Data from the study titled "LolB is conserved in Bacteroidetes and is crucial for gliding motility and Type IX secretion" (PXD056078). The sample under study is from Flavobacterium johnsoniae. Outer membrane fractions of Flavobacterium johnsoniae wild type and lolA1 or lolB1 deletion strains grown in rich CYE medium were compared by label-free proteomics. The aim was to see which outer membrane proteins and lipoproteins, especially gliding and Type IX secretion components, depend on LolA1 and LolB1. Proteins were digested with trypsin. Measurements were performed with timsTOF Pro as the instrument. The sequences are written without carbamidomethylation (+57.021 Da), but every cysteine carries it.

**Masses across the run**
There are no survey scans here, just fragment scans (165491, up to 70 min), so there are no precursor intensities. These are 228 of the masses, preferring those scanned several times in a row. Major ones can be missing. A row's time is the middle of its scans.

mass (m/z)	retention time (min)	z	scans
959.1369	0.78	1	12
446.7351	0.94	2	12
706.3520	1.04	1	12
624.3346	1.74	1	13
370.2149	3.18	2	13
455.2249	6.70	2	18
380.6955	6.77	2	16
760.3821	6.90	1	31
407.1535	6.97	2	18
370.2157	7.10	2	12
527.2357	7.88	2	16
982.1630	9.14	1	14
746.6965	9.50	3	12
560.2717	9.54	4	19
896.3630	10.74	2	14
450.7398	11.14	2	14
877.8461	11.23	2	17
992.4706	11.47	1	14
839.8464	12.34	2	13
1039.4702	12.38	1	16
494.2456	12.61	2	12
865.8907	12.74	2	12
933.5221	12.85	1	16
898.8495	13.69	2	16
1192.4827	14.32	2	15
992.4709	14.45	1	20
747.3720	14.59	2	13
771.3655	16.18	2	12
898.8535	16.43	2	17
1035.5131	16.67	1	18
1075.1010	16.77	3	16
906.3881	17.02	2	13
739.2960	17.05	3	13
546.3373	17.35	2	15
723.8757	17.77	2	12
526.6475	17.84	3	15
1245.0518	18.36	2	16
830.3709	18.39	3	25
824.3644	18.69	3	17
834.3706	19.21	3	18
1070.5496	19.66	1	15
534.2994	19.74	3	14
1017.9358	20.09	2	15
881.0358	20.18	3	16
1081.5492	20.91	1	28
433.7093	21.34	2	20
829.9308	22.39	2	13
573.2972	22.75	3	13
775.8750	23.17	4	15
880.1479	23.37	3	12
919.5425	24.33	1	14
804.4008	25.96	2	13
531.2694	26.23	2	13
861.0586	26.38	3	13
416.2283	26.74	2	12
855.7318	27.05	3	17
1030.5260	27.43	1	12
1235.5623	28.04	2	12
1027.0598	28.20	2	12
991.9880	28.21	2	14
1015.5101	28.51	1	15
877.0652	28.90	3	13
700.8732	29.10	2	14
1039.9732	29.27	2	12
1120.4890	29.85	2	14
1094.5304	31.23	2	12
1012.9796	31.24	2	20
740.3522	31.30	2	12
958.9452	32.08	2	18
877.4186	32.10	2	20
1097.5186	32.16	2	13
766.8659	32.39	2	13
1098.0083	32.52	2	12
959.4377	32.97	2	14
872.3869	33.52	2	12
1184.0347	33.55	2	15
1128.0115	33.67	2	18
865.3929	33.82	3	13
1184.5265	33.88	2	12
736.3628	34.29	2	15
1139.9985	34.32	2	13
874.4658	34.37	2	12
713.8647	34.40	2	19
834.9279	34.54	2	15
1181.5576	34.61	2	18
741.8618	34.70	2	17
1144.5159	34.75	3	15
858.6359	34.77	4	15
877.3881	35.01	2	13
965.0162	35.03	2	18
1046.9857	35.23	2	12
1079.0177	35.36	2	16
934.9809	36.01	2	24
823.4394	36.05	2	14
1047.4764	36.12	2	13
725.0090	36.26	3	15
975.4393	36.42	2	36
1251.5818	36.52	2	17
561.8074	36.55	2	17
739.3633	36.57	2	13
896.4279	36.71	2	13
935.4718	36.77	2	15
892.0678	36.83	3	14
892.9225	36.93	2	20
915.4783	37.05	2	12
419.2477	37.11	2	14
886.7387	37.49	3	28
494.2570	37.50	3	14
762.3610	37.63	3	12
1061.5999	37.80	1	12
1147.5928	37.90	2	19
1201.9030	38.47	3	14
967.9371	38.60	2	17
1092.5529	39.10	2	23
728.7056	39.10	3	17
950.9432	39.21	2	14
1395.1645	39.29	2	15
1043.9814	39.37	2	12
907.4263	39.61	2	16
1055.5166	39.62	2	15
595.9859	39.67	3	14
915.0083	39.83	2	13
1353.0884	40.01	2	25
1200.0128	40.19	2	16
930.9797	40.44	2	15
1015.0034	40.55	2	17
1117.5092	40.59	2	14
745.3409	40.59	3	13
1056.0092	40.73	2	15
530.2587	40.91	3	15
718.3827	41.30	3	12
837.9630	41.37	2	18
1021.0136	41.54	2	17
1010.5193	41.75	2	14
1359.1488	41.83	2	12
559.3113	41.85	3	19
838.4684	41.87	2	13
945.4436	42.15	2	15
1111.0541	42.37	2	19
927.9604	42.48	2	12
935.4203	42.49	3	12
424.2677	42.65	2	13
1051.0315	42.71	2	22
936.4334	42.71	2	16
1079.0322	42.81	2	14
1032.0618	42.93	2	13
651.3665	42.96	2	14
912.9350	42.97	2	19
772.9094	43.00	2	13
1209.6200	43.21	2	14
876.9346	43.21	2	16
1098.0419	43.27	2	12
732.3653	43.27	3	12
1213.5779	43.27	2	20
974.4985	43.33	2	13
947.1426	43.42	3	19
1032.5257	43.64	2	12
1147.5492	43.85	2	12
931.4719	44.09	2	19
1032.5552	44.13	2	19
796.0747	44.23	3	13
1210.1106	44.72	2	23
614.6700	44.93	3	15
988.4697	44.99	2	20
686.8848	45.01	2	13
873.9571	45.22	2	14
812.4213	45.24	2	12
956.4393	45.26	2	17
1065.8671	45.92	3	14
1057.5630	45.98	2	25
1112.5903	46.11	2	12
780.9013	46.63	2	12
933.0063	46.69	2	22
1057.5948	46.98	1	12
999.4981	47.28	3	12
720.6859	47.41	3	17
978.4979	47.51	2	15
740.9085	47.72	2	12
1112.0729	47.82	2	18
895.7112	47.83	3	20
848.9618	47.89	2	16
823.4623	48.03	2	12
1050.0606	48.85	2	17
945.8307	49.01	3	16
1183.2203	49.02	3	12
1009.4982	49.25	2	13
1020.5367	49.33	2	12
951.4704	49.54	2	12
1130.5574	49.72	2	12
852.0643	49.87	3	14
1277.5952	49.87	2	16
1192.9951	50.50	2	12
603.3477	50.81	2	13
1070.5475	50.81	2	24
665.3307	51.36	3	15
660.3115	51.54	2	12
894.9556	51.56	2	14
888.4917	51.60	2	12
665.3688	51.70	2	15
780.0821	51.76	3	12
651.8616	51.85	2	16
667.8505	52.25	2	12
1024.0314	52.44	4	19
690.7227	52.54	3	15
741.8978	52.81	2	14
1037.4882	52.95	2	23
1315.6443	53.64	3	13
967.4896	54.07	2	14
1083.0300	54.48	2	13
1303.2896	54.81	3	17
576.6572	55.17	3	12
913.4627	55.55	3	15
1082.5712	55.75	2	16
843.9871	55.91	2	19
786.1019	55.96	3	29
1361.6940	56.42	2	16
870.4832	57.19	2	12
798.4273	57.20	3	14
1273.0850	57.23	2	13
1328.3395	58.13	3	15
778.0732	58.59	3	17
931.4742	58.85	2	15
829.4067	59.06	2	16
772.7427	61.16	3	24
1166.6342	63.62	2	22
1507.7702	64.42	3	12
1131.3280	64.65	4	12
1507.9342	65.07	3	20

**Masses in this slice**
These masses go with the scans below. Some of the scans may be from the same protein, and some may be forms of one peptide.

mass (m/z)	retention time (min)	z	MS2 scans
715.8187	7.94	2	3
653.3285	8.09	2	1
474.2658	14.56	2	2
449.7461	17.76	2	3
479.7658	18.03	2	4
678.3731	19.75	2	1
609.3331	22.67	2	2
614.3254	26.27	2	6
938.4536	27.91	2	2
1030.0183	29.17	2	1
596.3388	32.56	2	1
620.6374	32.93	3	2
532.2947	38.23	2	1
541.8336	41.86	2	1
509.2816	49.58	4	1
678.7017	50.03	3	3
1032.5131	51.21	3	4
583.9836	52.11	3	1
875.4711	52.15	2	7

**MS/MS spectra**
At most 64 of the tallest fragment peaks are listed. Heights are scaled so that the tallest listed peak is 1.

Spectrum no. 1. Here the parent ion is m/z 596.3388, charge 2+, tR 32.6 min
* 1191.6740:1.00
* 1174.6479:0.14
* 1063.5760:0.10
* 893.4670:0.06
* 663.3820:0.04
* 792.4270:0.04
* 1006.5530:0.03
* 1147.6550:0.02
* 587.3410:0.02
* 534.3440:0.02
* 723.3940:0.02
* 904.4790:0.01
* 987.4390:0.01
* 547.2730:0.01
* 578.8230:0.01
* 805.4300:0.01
Labelled peaks: {"y(4)": 534.3440, "parent-18^2": 587.3410, "y(5)": 663.3820, "y(6)": 792.4270, "y(7)": 893.4670, "b(8)": 904.4790, "y(8)": 1006.5530, "y(9)": 1063.5760, "parent": 1191.6740}
Proposed peptide: KGLTEEFVLR (confidence 0.99)
Protein: chorismate mutase (Fjoh_0514, A5FML3)

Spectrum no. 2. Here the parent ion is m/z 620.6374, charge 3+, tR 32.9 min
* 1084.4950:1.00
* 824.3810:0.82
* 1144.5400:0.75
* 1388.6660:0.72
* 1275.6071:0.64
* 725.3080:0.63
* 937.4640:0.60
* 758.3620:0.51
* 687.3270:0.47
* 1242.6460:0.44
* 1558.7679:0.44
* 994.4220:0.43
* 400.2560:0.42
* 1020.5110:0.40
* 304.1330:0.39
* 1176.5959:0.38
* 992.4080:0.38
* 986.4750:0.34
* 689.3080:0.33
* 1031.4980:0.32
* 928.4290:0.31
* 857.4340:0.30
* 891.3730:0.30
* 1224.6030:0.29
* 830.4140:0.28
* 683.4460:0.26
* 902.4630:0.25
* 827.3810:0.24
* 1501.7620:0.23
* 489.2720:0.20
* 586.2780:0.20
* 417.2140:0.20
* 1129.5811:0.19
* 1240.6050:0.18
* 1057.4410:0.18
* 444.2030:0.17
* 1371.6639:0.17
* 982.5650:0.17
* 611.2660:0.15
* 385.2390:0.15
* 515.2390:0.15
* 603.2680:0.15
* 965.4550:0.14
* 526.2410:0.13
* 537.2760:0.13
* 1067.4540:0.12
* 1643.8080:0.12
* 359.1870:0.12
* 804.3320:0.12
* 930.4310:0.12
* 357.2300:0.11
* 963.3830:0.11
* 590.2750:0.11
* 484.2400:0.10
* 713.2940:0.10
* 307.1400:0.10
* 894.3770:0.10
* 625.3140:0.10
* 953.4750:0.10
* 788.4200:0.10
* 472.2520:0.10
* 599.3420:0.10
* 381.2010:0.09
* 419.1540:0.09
Labelled peaks: {"y(2)": 307.1400, "y(3)": 444.2030, "y(4)": 515.2390, "y(5)": 586.2780, "y(6)": 687.3270, "y(7)": 758.3620, "y(16)^2": 830.4140, "y(8)": 857.4340, "y(9)": 986.4750, "y(11)": 1144.5400, "y(13)": 1388.6660, "y(14)": 1501.7620, "y(15)": 1558.7679}
Proposed peptide: AETGLLMGTEVATAAHCK (confidence 0.99)
Protein: chorismate mutase (Fjoh_0514, A5FML3)

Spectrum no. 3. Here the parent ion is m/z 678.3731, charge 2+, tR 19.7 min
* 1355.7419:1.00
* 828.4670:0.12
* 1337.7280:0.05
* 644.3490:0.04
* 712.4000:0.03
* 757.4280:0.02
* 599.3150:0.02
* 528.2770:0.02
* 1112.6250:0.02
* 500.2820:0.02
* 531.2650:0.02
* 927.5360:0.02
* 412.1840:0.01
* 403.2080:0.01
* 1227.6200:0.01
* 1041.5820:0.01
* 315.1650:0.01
Labelled peaks: {"b(3)": 315.1650, "y(3)": 403.2080, "b(4)-17": 412.1840, "a(5)": 500.2820, "b(5)": 528.2770, "y(4)": 531.2650, "b(6)": 599.3150, "y(5)": 644.3490, "b(7)": 712.4000, "y(6)": 757.4280, "y(7)": 828.4670, "y(8)": 927.5360, "y(9)": 1041.5820, "y(10)": 1112.6250, "parent": 1355.7419}
Proposed peptide: KDANVAILQNNR (confidence 0.99)
Protein: chorismate mutase (Fjoh_0514, A5FML3)

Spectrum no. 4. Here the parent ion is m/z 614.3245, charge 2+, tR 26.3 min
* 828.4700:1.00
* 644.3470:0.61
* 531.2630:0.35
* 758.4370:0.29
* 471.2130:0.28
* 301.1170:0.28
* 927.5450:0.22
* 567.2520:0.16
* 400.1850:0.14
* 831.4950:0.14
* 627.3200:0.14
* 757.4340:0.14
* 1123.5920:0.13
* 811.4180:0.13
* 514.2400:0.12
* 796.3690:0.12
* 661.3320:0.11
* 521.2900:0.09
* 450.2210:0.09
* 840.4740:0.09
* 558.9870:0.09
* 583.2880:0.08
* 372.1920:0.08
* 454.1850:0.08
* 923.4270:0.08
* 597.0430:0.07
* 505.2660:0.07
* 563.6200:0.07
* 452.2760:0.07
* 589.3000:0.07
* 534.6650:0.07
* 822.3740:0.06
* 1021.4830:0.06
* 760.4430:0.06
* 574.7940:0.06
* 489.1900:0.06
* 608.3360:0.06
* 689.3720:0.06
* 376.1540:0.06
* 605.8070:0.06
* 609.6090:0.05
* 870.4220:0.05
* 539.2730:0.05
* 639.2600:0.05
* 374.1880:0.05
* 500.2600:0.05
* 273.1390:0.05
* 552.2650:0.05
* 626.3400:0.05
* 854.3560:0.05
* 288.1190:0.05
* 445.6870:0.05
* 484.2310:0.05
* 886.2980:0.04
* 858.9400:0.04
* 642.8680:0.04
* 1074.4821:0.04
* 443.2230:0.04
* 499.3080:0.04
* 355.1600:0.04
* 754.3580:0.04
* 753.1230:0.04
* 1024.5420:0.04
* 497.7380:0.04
Relative to scan 3, the neutral mass is about 128.10 Da lighter. The peaks in common include that scan's y(4), y(5), y(6), y(7) and y(8). Moved by the same mass: that scan's b(5) to 400.1850 (b(4) here), b(6) to 471.2130 (b(5) here).
Labelled peaks: {"b(3)": 301.1170, "b(4)": 400.1850, "a(5)": 443.2230, "b(5)-17": 454.1850, "b(5)": 471.2130, "y(4)-17": 514.2400, "y(9)^2": 521.2900, "y(4)": 531.2630, "parent-17^2": 605.8070, "y(5)-17": 627.3200, "y(5)": 644.3470, "y(6)": 757.4340, "y(7)": 828.4700, "y(8)": 927.5450, "y(9)-17": 1024.5420}
Proposed peptide: DANVAILQNNR (confidence 0.99)
Protein: chorismate mutase (Fjoh_0514, A5FML3)

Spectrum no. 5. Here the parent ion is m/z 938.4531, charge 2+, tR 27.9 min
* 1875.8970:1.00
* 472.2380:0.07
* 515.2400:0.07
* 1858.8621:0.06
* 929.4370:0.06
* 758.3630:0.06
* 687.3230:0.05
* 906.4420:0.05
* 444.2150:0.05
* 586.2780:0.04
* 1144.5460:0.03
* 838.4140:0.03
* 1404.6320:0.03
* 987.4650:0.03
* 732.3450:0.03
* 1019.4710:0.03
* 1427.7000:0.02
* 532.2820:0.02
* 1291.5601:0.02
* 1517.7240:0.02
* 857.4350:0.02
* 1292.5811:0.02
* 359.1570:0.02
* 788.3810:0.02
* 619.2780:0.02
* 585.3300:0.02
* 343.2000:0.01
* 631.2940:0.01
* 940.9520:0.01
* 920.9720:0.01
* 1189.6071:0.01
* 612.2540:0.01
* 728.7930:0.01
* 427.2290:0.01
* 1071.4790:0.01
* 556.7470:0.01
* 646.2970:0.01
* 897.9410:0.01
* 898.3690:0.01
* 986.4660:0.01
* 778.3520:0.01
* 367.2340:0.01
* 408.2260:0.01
Against scan 2, the neutral mass is about 16.00 Da heavier. The peaks in common include scan 2's y(4), y(5), y(6), y(7), y(8), y(9) and y(11). Moved by the same mass, divided by the ion's charge: that scan's y(16)^2 to 838.4140.
Labelled peaks: {"VATA internal": 343.2000, "b(4)": 359.1570, "b(5)": 472.2380, "y(4)": 515.2400, "b(6)": 585.3300, "y(5)": 586.2780, "y(12)^2": 646.2970, "y(6)": 687.3230, "y(7)": 758.3630, "y(16)^2": 838.4140, "y(8)": 857.4350, "parent-18^2": 929.4370, "y(9)": 986.4660, "b(10)": 1019.4710, "y(11)": 1144.5460, "y(12)": 1291.5601, "y(14)": 1517.7240, "parent": 1875.8970}
Proposed peptide: AETGLLM(ox)GTEVATAAHCK (confidence 0.99)
Protein: chorismate mutase (Fjoh_0514, A5FML3)

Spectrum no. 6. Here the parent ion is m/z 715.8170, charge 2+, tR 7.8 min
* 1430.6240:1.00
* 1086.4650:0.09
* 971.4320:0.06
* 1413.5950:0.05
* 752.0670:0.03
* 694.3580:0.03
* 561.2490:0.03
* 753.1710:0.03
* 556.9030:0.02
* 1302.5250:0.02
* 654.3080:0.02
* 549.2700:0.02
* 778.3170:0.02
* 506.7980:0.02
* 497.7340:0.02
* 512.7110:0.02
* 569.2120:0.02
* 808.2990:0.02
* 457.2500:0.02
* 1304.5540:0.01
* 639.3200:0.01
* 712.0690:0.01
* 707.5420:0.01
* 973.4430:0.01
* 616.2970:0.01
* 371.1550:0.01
Labelled peaks: {"b(5)": 561.2490, "y(5)": 654.3080, "y(8)": 971.4320, "y(9)": 1086.4650, "y(11)": 1302.5250, "parent": 1430.6240}
Proposed peptide: KTDDTTDEYSQK (confidence 0.90)
Protein: chorismate mutase (Fjoh_0514, A5FML3)

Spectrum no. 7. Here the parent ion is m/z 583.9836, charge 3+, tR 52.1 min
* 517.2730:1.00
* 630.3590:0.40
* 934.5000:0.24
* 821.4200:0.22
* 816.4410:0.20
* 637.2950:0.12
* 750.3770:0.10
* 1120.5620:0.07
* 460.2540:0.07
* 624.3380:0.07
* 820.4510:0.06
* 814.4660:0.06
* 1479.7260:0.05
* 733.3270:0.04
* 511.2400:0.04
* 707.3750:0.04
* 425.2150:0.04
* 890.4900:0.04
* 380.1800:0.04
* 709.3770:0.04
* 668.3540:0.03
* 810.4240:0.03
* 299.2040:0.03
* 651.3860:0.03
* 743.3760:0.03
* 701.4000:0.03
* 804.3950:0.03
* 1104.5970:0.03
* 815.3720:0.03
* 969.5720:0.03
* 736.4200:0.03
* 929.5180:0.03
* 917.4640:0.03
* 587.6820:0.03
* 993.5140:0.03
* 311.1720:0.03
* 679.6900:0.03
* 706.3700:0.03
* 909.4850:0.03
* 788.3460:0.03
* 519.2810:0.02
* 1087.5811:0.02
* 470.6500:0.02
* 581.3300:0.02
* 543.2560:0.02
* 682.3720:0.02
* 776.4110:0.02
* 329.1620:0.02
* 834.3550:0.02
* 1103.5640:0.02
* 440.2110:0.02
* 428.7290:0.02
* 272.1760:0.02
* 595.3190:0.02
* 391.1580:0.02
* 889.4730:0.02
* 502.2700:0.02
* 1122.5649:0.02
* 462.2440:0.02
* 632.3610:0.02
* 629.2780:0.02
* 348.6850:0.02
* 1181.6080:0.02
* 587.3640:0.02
Labelled peaks: {"b(3)": 311.1720, "b(4)": 425.2150, "y(4)": 460.2540, "y(5)": 517.2730, "y(6)": 630.3590, "b(6)": 637.2950, "b(7)": 750.3770, "b(8)-17": 804.3950, "y(7)": 816.4410, "b(8)": 821.4200, "b(9)-17": 917.4640, "y(8)": 929.5180, "b(9)": 934.5000, "b(10)-17": 1103.5640}
Proposed peptide: NPVNPDLALWLGGVER (confidence 0.99)
Protein: chorismate mutase (Fjoh_0514, A5FML3)

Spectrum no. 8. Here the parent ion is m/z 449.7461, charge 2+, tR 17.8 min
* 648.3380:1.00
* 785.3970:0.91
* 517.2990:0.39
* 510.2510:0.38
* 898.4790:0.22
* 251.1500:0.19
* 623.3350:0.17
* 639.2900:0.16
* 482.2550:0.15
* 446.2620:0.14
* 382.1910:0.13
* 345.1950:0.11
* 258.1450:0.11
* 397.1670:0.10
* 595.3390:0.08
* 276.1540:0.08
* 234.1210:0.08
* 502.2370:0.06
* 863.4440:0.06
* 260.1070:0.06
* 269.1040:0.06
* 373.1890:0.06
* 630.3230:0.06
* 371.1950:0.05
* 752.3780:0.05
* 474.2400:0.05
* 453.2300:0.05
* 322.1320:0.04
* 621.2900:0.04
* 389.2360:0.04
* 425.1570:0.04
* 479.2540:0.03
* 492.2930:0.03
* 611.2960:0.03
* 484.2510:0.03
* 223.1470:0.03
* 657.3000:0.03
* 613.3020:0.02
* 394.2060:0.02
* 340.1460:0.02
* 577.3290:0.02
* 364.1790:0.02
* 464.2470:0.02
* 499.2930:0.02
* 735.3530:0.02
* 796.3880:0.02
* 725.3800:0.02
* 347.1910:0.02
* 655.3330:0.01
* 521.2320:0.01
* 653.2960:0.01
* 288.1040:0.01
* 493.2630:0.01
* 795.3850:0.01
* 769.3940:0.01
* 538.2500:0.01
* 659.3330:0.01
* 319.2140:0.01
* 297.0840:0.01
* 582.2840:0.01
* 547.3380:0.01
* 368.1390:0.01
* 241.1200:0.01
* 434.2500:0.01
Labelled peaks: {"b(2)": 251.1500, "y(2)-18": 258.1450, "MAG internal": 260.1070, "y(2)": 276.1540, "HMA internal": 340.1460, "b(3)-18": 364.1790, "AGIE internal": 371.1950, "MAGI internal": 373.1890, "b(3)": 382.1910, "y(3)": 389.2360, "HMAG internal": 397.1670, "y(4)": 446.2620, "b(4)": 453.2300, "a(5)": 482.2550, "y(5)-18": 499.2930, "b(5)": 510.2510, "y(5)": 517.2990, "a(6)": 595.3390, "b(6)": 623.3350, "y(6)-18": 630.3230, "y(6)": 648.3380, "b(7)": 752.3780, "y(7)": 785.3970, "parent": 898.4790}
Proposed peptide: LHMAGIEK (confidence 0.99)
Protein: chorismate mutase (Fjoh_0514, A5FML3)

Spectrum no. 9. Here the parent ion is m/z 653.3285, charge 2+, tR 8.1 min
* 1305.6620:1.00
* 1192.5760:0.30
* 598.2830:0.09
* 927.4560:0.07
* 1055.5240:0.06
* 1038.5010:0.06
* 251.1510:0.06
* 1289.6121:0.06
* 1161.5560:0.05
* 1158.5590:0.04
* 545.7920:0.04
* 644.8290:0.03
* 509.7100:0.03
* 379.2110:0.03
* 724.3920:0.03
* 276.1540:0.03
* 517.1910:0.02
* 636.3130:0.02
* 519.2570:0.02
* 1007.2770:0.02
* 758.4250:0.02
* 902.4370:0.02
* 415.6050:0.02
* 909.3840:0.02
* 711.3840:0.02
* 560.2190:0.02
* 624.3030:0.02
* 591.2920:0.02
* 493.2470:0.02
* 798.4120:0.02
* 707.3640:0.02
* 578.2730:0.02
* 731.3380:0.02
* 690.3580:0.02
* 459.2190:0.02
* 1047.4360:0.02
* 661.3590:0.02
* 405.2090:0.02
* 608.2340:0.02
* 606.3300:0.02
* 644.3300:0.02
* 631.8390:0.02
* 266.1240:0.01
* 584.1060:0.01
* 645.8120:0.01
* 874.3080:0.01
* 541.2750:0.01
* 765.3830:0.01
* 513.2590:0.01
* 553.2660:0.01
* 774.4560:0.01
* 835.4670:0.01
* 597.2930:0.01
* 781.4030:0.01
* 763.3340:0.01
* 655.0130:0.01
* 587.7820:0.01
Labelled peaks: {"b(2)": 251.1510, "y(2)": 276.1540, "b(3)": 379.2110, "y(9)-18^2": 519.2570, "y(4)": 541.2750, "y(10)-18^2": 587.7820, "y(5)": 598.2830, "parent-18^2": 644.3300, "parent-17^2": 644.8290, "b(6)-18": 690.3580, "y(6)": 711.3840, "b(7)": 765.3830, "y(7)": 798.4120, "b(8)": 902.4370, "y(8)": 927.4560, "y(9)-17": 1038.5010, "y(9)": 1055.5240, "y(10)": 1192.5760, "parent": 1305.6620}
Proposed peptide: IHQESIGHQEK (confidence 0.99)
Protein: chorismate mutase (Fjoh_0514, A5FML3)

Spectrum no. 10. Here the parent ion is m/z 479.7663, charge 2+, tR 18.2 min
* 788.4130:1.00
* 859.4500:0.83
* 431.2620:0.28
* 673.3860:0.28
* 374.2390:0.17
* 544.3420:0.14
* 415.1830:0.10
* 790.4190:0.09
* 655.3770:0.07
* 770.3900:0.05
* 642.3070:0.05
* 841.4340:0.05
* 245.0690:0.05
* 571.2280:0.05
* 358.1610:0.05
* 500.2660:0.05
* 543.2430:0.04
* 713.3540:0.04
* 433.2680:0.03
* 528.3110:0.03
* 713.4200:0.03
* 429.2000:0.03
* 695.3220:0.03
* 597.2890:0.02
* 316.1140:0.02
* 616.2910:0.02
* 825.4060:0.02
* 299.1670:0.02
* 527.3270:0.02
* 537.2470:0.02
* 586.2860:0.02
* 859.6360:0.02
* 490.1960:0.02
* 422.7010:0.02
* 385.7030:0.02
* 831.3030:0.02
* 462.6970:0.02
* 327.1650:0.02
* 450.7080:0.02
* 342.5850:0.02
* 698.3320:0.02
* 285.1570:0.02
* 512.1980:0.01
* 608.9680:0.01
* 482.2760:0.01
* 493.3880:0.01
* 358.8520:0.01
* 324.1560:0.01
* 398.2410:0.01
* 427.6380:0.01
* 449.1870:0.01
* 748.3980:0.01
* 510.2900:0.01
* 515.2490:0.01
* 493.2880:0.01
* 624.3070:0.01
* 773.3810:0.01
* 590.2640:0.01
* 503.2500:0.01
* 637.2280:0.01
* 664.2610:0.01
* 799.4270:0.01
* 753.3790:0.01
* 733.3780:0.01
Labelled peaks: {"GQV internal": 285.1570, "ADE internal": 316.1140, "DEI internal": 358.1610, "y(3)": 374.2390, "y(7)-18^2": 385.7030, "IGQV internal": 398.2410, "b(4)": 415.1830, "ADEI internal": 429.2000, "y(4)": 431.2620, "y(5)": 544.3420, "y(6)-18": 655.3770, "y(6)": 673.3860, "b(7)": 713.3540, "y(7)": 788.4130, "y(8)-18": 841.4340, "y(8)": 859.4500}
Proposed peptide: VADEIGQVK (confidence 0.99)
Protein: chorismate mutase (Fjoh_0514, A5FML3)

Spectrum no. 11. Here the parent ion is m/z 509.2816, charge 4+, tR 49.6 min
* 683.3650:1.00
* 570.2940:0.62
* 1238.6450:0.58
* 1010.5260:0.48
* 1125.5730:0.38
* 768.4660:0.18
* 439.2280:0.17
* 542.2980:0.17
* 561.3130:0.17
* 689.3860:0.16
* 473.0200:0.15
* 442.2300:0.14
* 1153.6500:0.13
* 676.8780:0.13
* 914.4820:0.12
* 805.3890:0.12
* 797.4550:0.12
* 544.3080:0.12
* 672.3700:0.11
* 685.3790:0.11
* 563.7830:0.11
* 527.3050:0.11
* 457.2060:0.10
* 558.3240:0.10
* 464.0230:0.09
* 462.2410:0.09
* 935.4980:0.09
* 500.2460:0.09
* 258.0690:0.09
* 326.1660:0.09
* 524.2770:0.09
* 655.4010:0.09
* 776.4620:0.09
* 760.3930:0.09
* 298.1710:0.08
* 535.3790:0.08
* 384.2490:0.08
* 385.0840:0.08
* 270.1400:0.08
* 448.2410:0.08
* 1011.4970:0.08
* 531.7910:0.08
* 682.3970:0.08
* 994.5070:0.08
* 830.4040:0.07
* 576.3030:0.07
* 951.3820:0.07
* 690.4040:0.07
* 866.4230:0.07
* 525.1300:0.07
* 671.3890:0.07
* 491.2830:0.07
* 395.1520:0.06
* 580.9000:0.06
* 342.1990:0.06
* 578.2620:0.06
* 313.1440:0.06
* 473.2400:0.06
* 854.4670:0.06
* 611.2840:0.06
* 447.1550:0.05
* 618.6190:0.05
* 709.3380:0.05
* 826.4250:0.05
Labelled peaks: {"PDL internal": 326.1660, "IID internal": 342.1990, "SHIT internal": 439.2280, "y(8)-18^2": 448.2410, "b(4)": 473.2400, "b(5)": 570.2940, "y(5)": 576.3030, "y(6)-18": 671.3890, "y(6)-17": 672.3700, "b(6)": 683.3650, "y(6)": 689.3860, "b(17)-18^2": 935.4980, "y(9)": 1010.5260, "y(10)": 1125.5730, "y(11)": 1238.6450}
Proposed peptide: FPDLPLIIDPSHITGDRK (confidence 0.90)
Protein: chorismate mutase (Fjoh_0514, A5FML3)

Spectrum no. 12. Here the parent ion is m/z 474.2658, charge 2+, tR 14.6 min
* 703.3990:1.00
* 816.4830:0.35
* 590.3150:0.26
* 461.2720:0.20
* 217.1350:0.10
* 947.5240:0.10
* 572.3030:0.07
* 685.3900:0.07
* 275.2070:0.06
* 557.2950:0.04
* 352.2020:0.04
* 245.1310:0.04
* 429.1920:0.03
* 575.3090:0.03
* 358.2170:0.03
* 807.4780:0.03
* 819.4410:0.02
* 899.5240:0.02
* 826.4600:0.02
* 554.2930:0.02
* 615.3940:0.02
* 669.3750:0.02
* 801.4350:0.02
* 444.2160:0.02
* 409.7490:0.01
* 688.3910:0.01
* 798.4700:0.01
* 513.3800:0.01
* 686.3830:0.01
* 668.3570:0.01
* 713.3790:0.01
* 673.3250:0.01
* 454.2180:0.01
Labelled peaks: {"a(2)": 217.1350, "b(2)": 245.1310, "y(2)": 275.2070, "y(6)^2": 352.2020, "b(3)": 358.2170, "y(4)": 461.2720, "y(5)-18": 572.3030, "y(5)": 590.3150, "b(6)": 673.3250, "y(6)-18": 685.3900, "y(6)-17": 686.3830, "y(6)": 703.3990, "y(7)-18": 798.4700, "y(7)": 816.4830, "parent": 947.5240}
Proposed peptide: MILEGEKK (confidence 0.99)
Protein: chorismate mutase (Fjoh_0514, A5FML3)

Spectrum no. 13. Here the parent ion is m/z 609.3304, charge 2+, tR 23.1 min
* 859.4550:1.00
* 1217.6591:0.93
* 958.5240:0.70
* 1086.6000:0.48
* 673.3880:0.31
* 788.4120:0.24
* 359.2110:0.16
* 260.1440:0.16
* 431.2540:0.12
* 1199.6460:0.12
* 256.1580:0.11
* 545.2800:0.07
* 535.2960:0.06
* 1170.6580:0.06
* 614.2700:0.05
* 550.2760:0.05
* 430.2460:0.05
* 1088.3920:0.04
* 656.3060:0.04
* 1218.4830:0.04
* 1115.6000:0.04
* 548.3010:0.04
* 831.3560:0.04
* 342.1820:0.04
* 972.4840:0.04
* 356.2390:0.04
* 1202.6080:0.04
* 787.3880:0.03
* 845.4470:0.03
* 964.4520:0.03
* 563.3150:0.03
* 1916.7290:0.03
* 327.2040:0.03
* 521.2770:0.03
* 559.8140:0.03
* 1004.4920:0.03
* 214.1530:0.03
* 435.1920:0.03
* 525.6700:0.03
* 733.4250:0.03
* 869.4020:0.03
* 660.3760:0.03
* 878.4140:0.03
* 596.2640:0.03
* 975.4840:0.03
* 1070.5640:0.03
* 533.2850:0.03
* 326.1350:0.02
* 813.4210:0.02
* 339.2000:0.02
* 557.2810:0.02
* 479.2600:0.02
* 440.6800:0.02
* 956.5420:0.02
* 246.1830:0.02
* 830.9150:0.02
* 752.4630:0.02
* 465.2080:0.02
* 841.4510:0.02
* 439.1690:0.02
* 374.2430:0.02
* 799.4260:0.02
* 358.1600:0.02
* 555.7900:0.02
Compared with scan 10, the neutral mass is about 259.13 Da heavier. The peaks in common include that scan's y(3), y(4), y(6), y(7) and y(8). Moved by the same mass: scan 10's b(7) to 972.4840 (b(9) here).
Labelled peaks: {"y(2)": 246.1830, "b(2)": 260.1440, "b(3)-17": 342.1820, "DEI internal": 358.1600, "b(3)": 359.2110, "y(3)": 374.2430, "b(4)": 430.2460, "y(4)": 431.2540, "y(10)-17^2": 535.2960, "b(5)": 545.2800, "b(6)-18": 656.3060, "y(6)": 673.3880, "b(7)": 787.3880, "y(7)": 788.4120, "y(8)-18": 841.4510, "y(8)": 859.4550, "y(9)": 958.5240, "b(9)": 972.4840, "y(10)": 1086.6000, "parent": 1217.6591}
Proposed peptide: MKVADEIGQVK (confidence 0.99)
Protein: chorismate mutase (Fjoh_0514, A5FML3)

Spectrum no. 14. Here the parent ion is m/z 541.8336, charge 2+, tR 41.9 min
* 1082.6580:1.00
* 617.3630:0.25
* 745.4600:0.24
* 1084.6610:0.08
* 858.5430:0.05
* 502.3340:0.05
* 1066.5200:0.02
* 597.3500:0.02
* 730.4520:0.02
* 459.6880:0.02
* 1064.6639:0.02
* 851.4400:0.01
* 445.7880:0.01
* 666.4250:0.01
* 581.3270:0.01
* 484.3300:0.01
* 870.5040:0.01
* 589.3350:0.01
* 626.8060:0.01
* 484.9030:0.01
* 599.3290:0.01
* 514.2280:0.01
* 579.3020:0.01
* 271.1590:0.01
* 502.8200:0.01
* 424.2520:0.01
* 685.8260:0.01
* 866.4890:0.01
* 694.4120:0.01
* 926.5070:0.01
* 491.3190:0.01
Labelled peaks: {"y(4)-18": 484.3300, "y(4)": 502.3340, "b(5)": 581.3270, "y(5)": 617.3630, "b(6)": 694.4120, "y(6)": 745.4600, "y(7)": 858.5430, "parent": 1082.6580}
Proposed peptide: (pyro)-QIIKDLTIR (confidence 0.99)
Protein: chorismate mutase (Fjoh_0514, A5FML3)

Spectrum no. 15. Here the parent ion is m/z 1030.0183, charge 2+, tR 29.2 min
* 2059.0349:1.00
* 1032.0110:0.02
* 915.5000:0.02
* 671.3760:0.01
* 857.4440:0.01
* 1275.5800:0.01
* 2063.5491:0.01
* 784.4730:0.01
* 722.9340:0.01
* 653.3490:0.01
Labelled peaks: {"b(7)-18": 653.3490, "b(7)": 671.3760, "y(8)": 857.4440, "b(9)": 915.5000, "y(12)": 1275.5800, "parent": 2059.0349}
Proposed peptide: AKAETGLLMGTEVATAAHCK (confidence 0.60)
Protein: chorismate mutase (Fjoh_0514, A5FML3), if the peptide is right

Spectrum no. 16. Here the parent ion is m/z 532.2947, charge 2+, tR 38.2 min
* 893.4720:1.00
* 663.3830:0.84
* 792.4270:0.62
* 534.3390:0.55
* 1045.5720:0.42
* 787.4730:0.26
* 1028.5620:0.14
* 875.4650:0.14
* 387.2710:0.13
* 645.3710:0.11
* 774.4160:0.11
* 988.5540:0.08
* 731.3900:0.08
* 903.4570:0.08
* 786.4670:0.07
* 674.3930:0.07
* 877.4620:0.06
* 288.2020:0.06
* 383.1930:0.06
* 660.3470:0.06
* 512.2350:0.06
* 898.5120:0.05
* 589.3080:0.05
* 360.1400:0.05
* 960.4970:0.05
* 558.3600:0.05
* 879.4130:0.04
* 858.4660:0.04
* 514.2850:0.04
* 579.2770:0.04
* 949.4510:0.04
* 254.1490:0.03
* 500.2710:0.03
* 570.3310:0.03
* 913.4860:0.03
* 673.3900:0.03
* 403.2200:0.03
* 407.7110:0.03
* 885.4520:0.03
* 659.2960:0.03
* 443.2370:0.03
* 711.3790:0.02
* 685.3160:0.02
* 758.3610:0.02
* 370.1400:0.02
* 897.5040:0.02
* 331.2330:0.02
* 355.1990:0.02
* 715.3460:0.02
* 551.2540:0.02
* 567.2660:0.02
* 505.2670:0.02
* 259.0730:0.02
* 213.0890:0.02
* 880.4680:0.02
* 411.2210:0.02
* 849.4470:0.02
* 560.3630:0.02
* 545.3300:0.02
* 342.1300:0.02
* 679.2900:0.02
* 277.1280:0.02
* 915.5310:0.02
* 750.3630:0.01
Compared with scan 1, the neutral mass is about 128.09 Da lighter. Shared peaks include that scan's y(4), y(5), y(6) and y(7).
Labelled peaks: {"b(3)-18": 254.1490, "y(2)": 288.2020, "TEE-18 internal": 342.1300, "TEE internal": 360.1400, "b(4)-18": 383.1930, "y(3)": 387.2710, "b(5)-18": 512.2350, "y(4)": 534.3390, "y(5)-18": 645.3710, "y(5)": 663.3830, "y(6)-18": 774.4160, "y(6)": 792.4270, "y(7)-18": 875.4650, "y(7)": 893.4720, "y(8)-18": 988.5540}
Proposed peptide: GLTEEFVLR (confidence 0.99)
Protein: chorismate mutase (Fjoh_0514, A5FML3)
Probable co-eluting peptide: FQLDVQIAK, 2+, precursor 531.30. Ions: y(3) 331.2330, y(5) 558.3600, y(6) 673.3900, y(7) 786.4670

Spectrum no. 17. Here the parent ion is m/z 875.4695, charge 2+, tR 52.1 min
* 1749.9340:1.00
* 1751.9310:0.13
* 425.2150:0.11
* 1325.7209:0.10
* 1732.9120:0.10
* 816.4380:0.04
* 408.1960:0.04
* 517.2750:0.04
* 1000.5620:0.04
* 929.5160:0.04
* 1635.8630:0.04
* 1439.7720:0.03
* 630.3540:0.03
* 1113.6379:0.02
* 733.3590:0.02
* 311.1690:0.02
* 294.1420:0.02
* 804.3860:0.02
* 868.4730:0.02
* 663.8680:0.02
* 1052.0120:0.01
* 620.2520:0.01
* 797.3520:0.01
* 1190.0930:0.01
The same neutral mass as scan 7, at another charge and at about the same time. Shared peaks include scan 7's b(3), b(4), y(5), y(6), y(7) and y(8).
Labelled peaks: {"b(3)-17": 294.1420, "b(3)": 311.1690, "b(4)": 425.2150, "y(5)": 517.2750, "y(6)": 630.3540, "b(7)-17": 733.3590, "b(8)-17": 804.3860, "y(7)": 816.4380, "y(8)": 929.5160, "y(9)": 1000.5620, "y(10)": 1113.6379, "y(12)": 1325.7209, "y(13)": 1439.7720, "y(15)": 1635.8630, "parent": 1749.9340}
Proposed peptide: NPVNPDLALWLGGVER (confidence 0.99)
Protein: chorismate mutase (Fjoh_0514, A5FML3)

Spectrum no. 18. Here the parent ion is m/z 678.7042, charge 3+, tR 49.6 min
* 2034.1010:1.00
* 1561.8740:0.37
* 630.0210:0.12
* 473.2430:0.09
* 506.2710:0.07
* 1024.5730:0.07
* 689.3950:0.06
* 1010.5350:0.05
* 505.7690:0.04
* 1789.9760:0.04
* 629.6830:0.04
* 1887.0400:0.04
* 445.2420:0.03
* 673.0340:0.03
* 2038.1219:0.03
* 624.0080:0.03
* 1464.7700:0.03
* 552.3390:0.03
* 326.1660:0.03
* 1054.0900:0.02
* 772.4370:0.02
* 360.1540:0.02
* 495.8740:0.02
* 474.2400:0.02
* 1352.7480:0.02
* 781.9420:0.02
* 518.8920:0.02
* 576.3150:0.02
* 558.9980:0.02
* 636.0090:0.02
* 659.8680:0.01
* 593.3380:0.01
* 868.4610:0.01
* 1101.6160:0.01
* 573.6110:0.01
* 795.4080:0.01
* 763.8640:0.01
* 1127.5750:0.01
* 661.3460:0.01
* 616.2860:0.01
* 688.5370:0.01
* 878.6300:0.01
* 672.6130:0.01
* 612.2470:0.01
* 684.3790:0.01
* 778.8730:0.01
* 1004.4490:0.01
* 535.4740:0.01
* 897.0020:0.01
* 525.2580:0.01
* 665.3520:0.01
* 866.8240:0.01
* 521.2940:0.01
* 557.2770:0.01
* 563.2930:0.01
The same neutral mass as scan 11, in a different charge state and at about the same time. Recurring here: scan 11's b(4), y(5), y(6) and y(9).
Labelled peaks: {"b(3)": 360.1540, "a(4)": 445.2420, "b(4)": 473.2430, "y(9)^2": 505.7690, "PLIID internal": 552.3390, "y(10)^2": 563.2930, "y(5)": 576.3150, "y(17)^3": 629.6830, "parent-17^3": 673.0340, "y(6)": 689.3950, "y(14)-18^2": 772.4370, "y(9)": 1010.5350, "b(9)": 1024.5730, "y(14)": 1561.8740, "y(16)": 1789.9760, "y(17)": 1887.0400, "parent": 2034.1010}
Proposed peptide: FPDLPLIIDPSHITGDRK (confidence 0.90)
Protein: chorismate mutase (Fjoh_0514, A5FML3)

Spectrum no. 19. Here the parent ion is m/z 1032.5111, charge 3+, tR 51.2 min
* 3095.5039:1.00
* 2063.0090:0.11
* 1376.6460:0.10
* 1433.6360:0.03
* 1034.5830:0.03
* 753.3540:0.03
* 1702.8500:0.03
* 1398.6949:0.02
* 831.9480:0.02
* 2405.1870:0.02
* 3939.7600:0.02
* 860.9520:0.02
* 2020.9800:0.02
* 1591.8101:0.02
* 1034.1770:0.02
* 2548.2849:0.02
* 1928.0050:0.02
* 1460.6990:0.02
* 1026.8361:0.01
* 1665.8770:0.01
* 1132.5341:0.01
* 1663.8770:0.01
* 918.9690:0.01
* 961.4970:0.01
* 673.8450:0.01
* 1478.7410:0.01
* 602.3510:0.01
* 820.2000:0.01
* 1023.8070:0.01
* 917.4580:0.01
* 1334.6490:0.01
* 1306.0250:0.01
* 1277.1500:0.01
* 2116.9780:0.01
Labelled peaks: {"y(5)": 602.3510, "b(14)^2": 831.9480, "y(8)": 961.4970, "parent-17^3": 1026.8361, "b(20)^2": 1132.5341, "y(12)": 1376.6460, "y(25)^2": 1398.6949, "y(13)": 1433.6360, "b(12)": 1478.7410, "b(13)": 1591.8101, "b(15)-17": 1702.8500, "y(22)": 2405.1870, "parent": 3095.5039}
Proposed peptide: WLEDFNLNHPLVIAGPCSAETEDQVLK (confidence 0.90)
Protein: chorismate mutase (Fjoh_0514, A5FML3)

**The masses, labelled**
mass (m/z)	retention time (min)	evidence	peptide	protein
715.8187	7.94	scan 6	KTDDTTDEYSQK	chorismate mutase (A5FML3)
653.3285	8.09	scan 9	IHQESIGHQEK	chorismate mutase (A5FML3)
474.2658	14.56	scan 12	MILEGEKK	chorismate mutase (A5FML3)
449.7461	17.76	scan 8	LHMAGIEK	chorismate mutase (A5FML3)
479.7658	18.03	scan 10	VADEIGQVK	chorismate mutase (A5FML3)
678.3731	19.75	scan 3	KDANVAILQNNR	chorismate mutase (A5FML3)
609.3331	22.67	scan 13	MKVADEIGQVK	chorismate mutase (A5FML3)
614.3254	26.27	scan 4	DANVAILQNNR	chorismate mutase (A5FML3)
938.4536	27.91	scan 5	AETGLLM(ox)GTEVATAAHCK	chorismate mutase (A5FML3)
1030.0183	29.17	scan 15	AKAETGLLMGTEVATAAHCK (uncertain)	chorismate mutase (A5FML3), if the peptide is right
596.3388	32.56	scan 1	KGLTEEFVLR	chorismate mutase (A5FML3)
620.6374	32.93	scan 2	AETGLLMGTEVATAAHCK	chorismate mutase (A5FML3)
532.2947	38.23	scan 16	GLTEEFVLR	chorismate mutase (A5FML3)
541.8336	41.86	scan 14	(pyro)-QIIKDLTIR	chorismate mutase (A5FML3)
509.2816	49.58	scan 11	FPDLPLIIDPSHITGDRK	chorismate mutase (A5FML3)
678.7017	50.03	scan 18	FPDLPLIIDPSHITGDRK	chorismate mutase (A5FML3)
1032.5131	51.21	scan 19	WLEDFNLNHPLVIAGPCSAETEDQVLK	chorismate mutase (A5FML3)
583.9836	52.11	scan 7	NPVNPDLALWLGGVER	chorismate mutase (A5FML3)
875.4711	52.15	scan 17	NPVNPDLALWLGGVER	chorismate mutase (A5FML3)

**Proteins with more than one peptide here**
- Scans 1, 2, 3, 4, 5, 6, 7, 8, 9, 10, 11, 12, 13, 14, 16, 17, 18 and 19: 15 peptides of chorismate mutase (Fjoh_0514, A5FML3). These scans cover residues 10-36, 79-96, 137-160, 192-209, 252-272, 295-317, 325-341 and 346-356 of its 360 residues. Scan 15 may belong here too.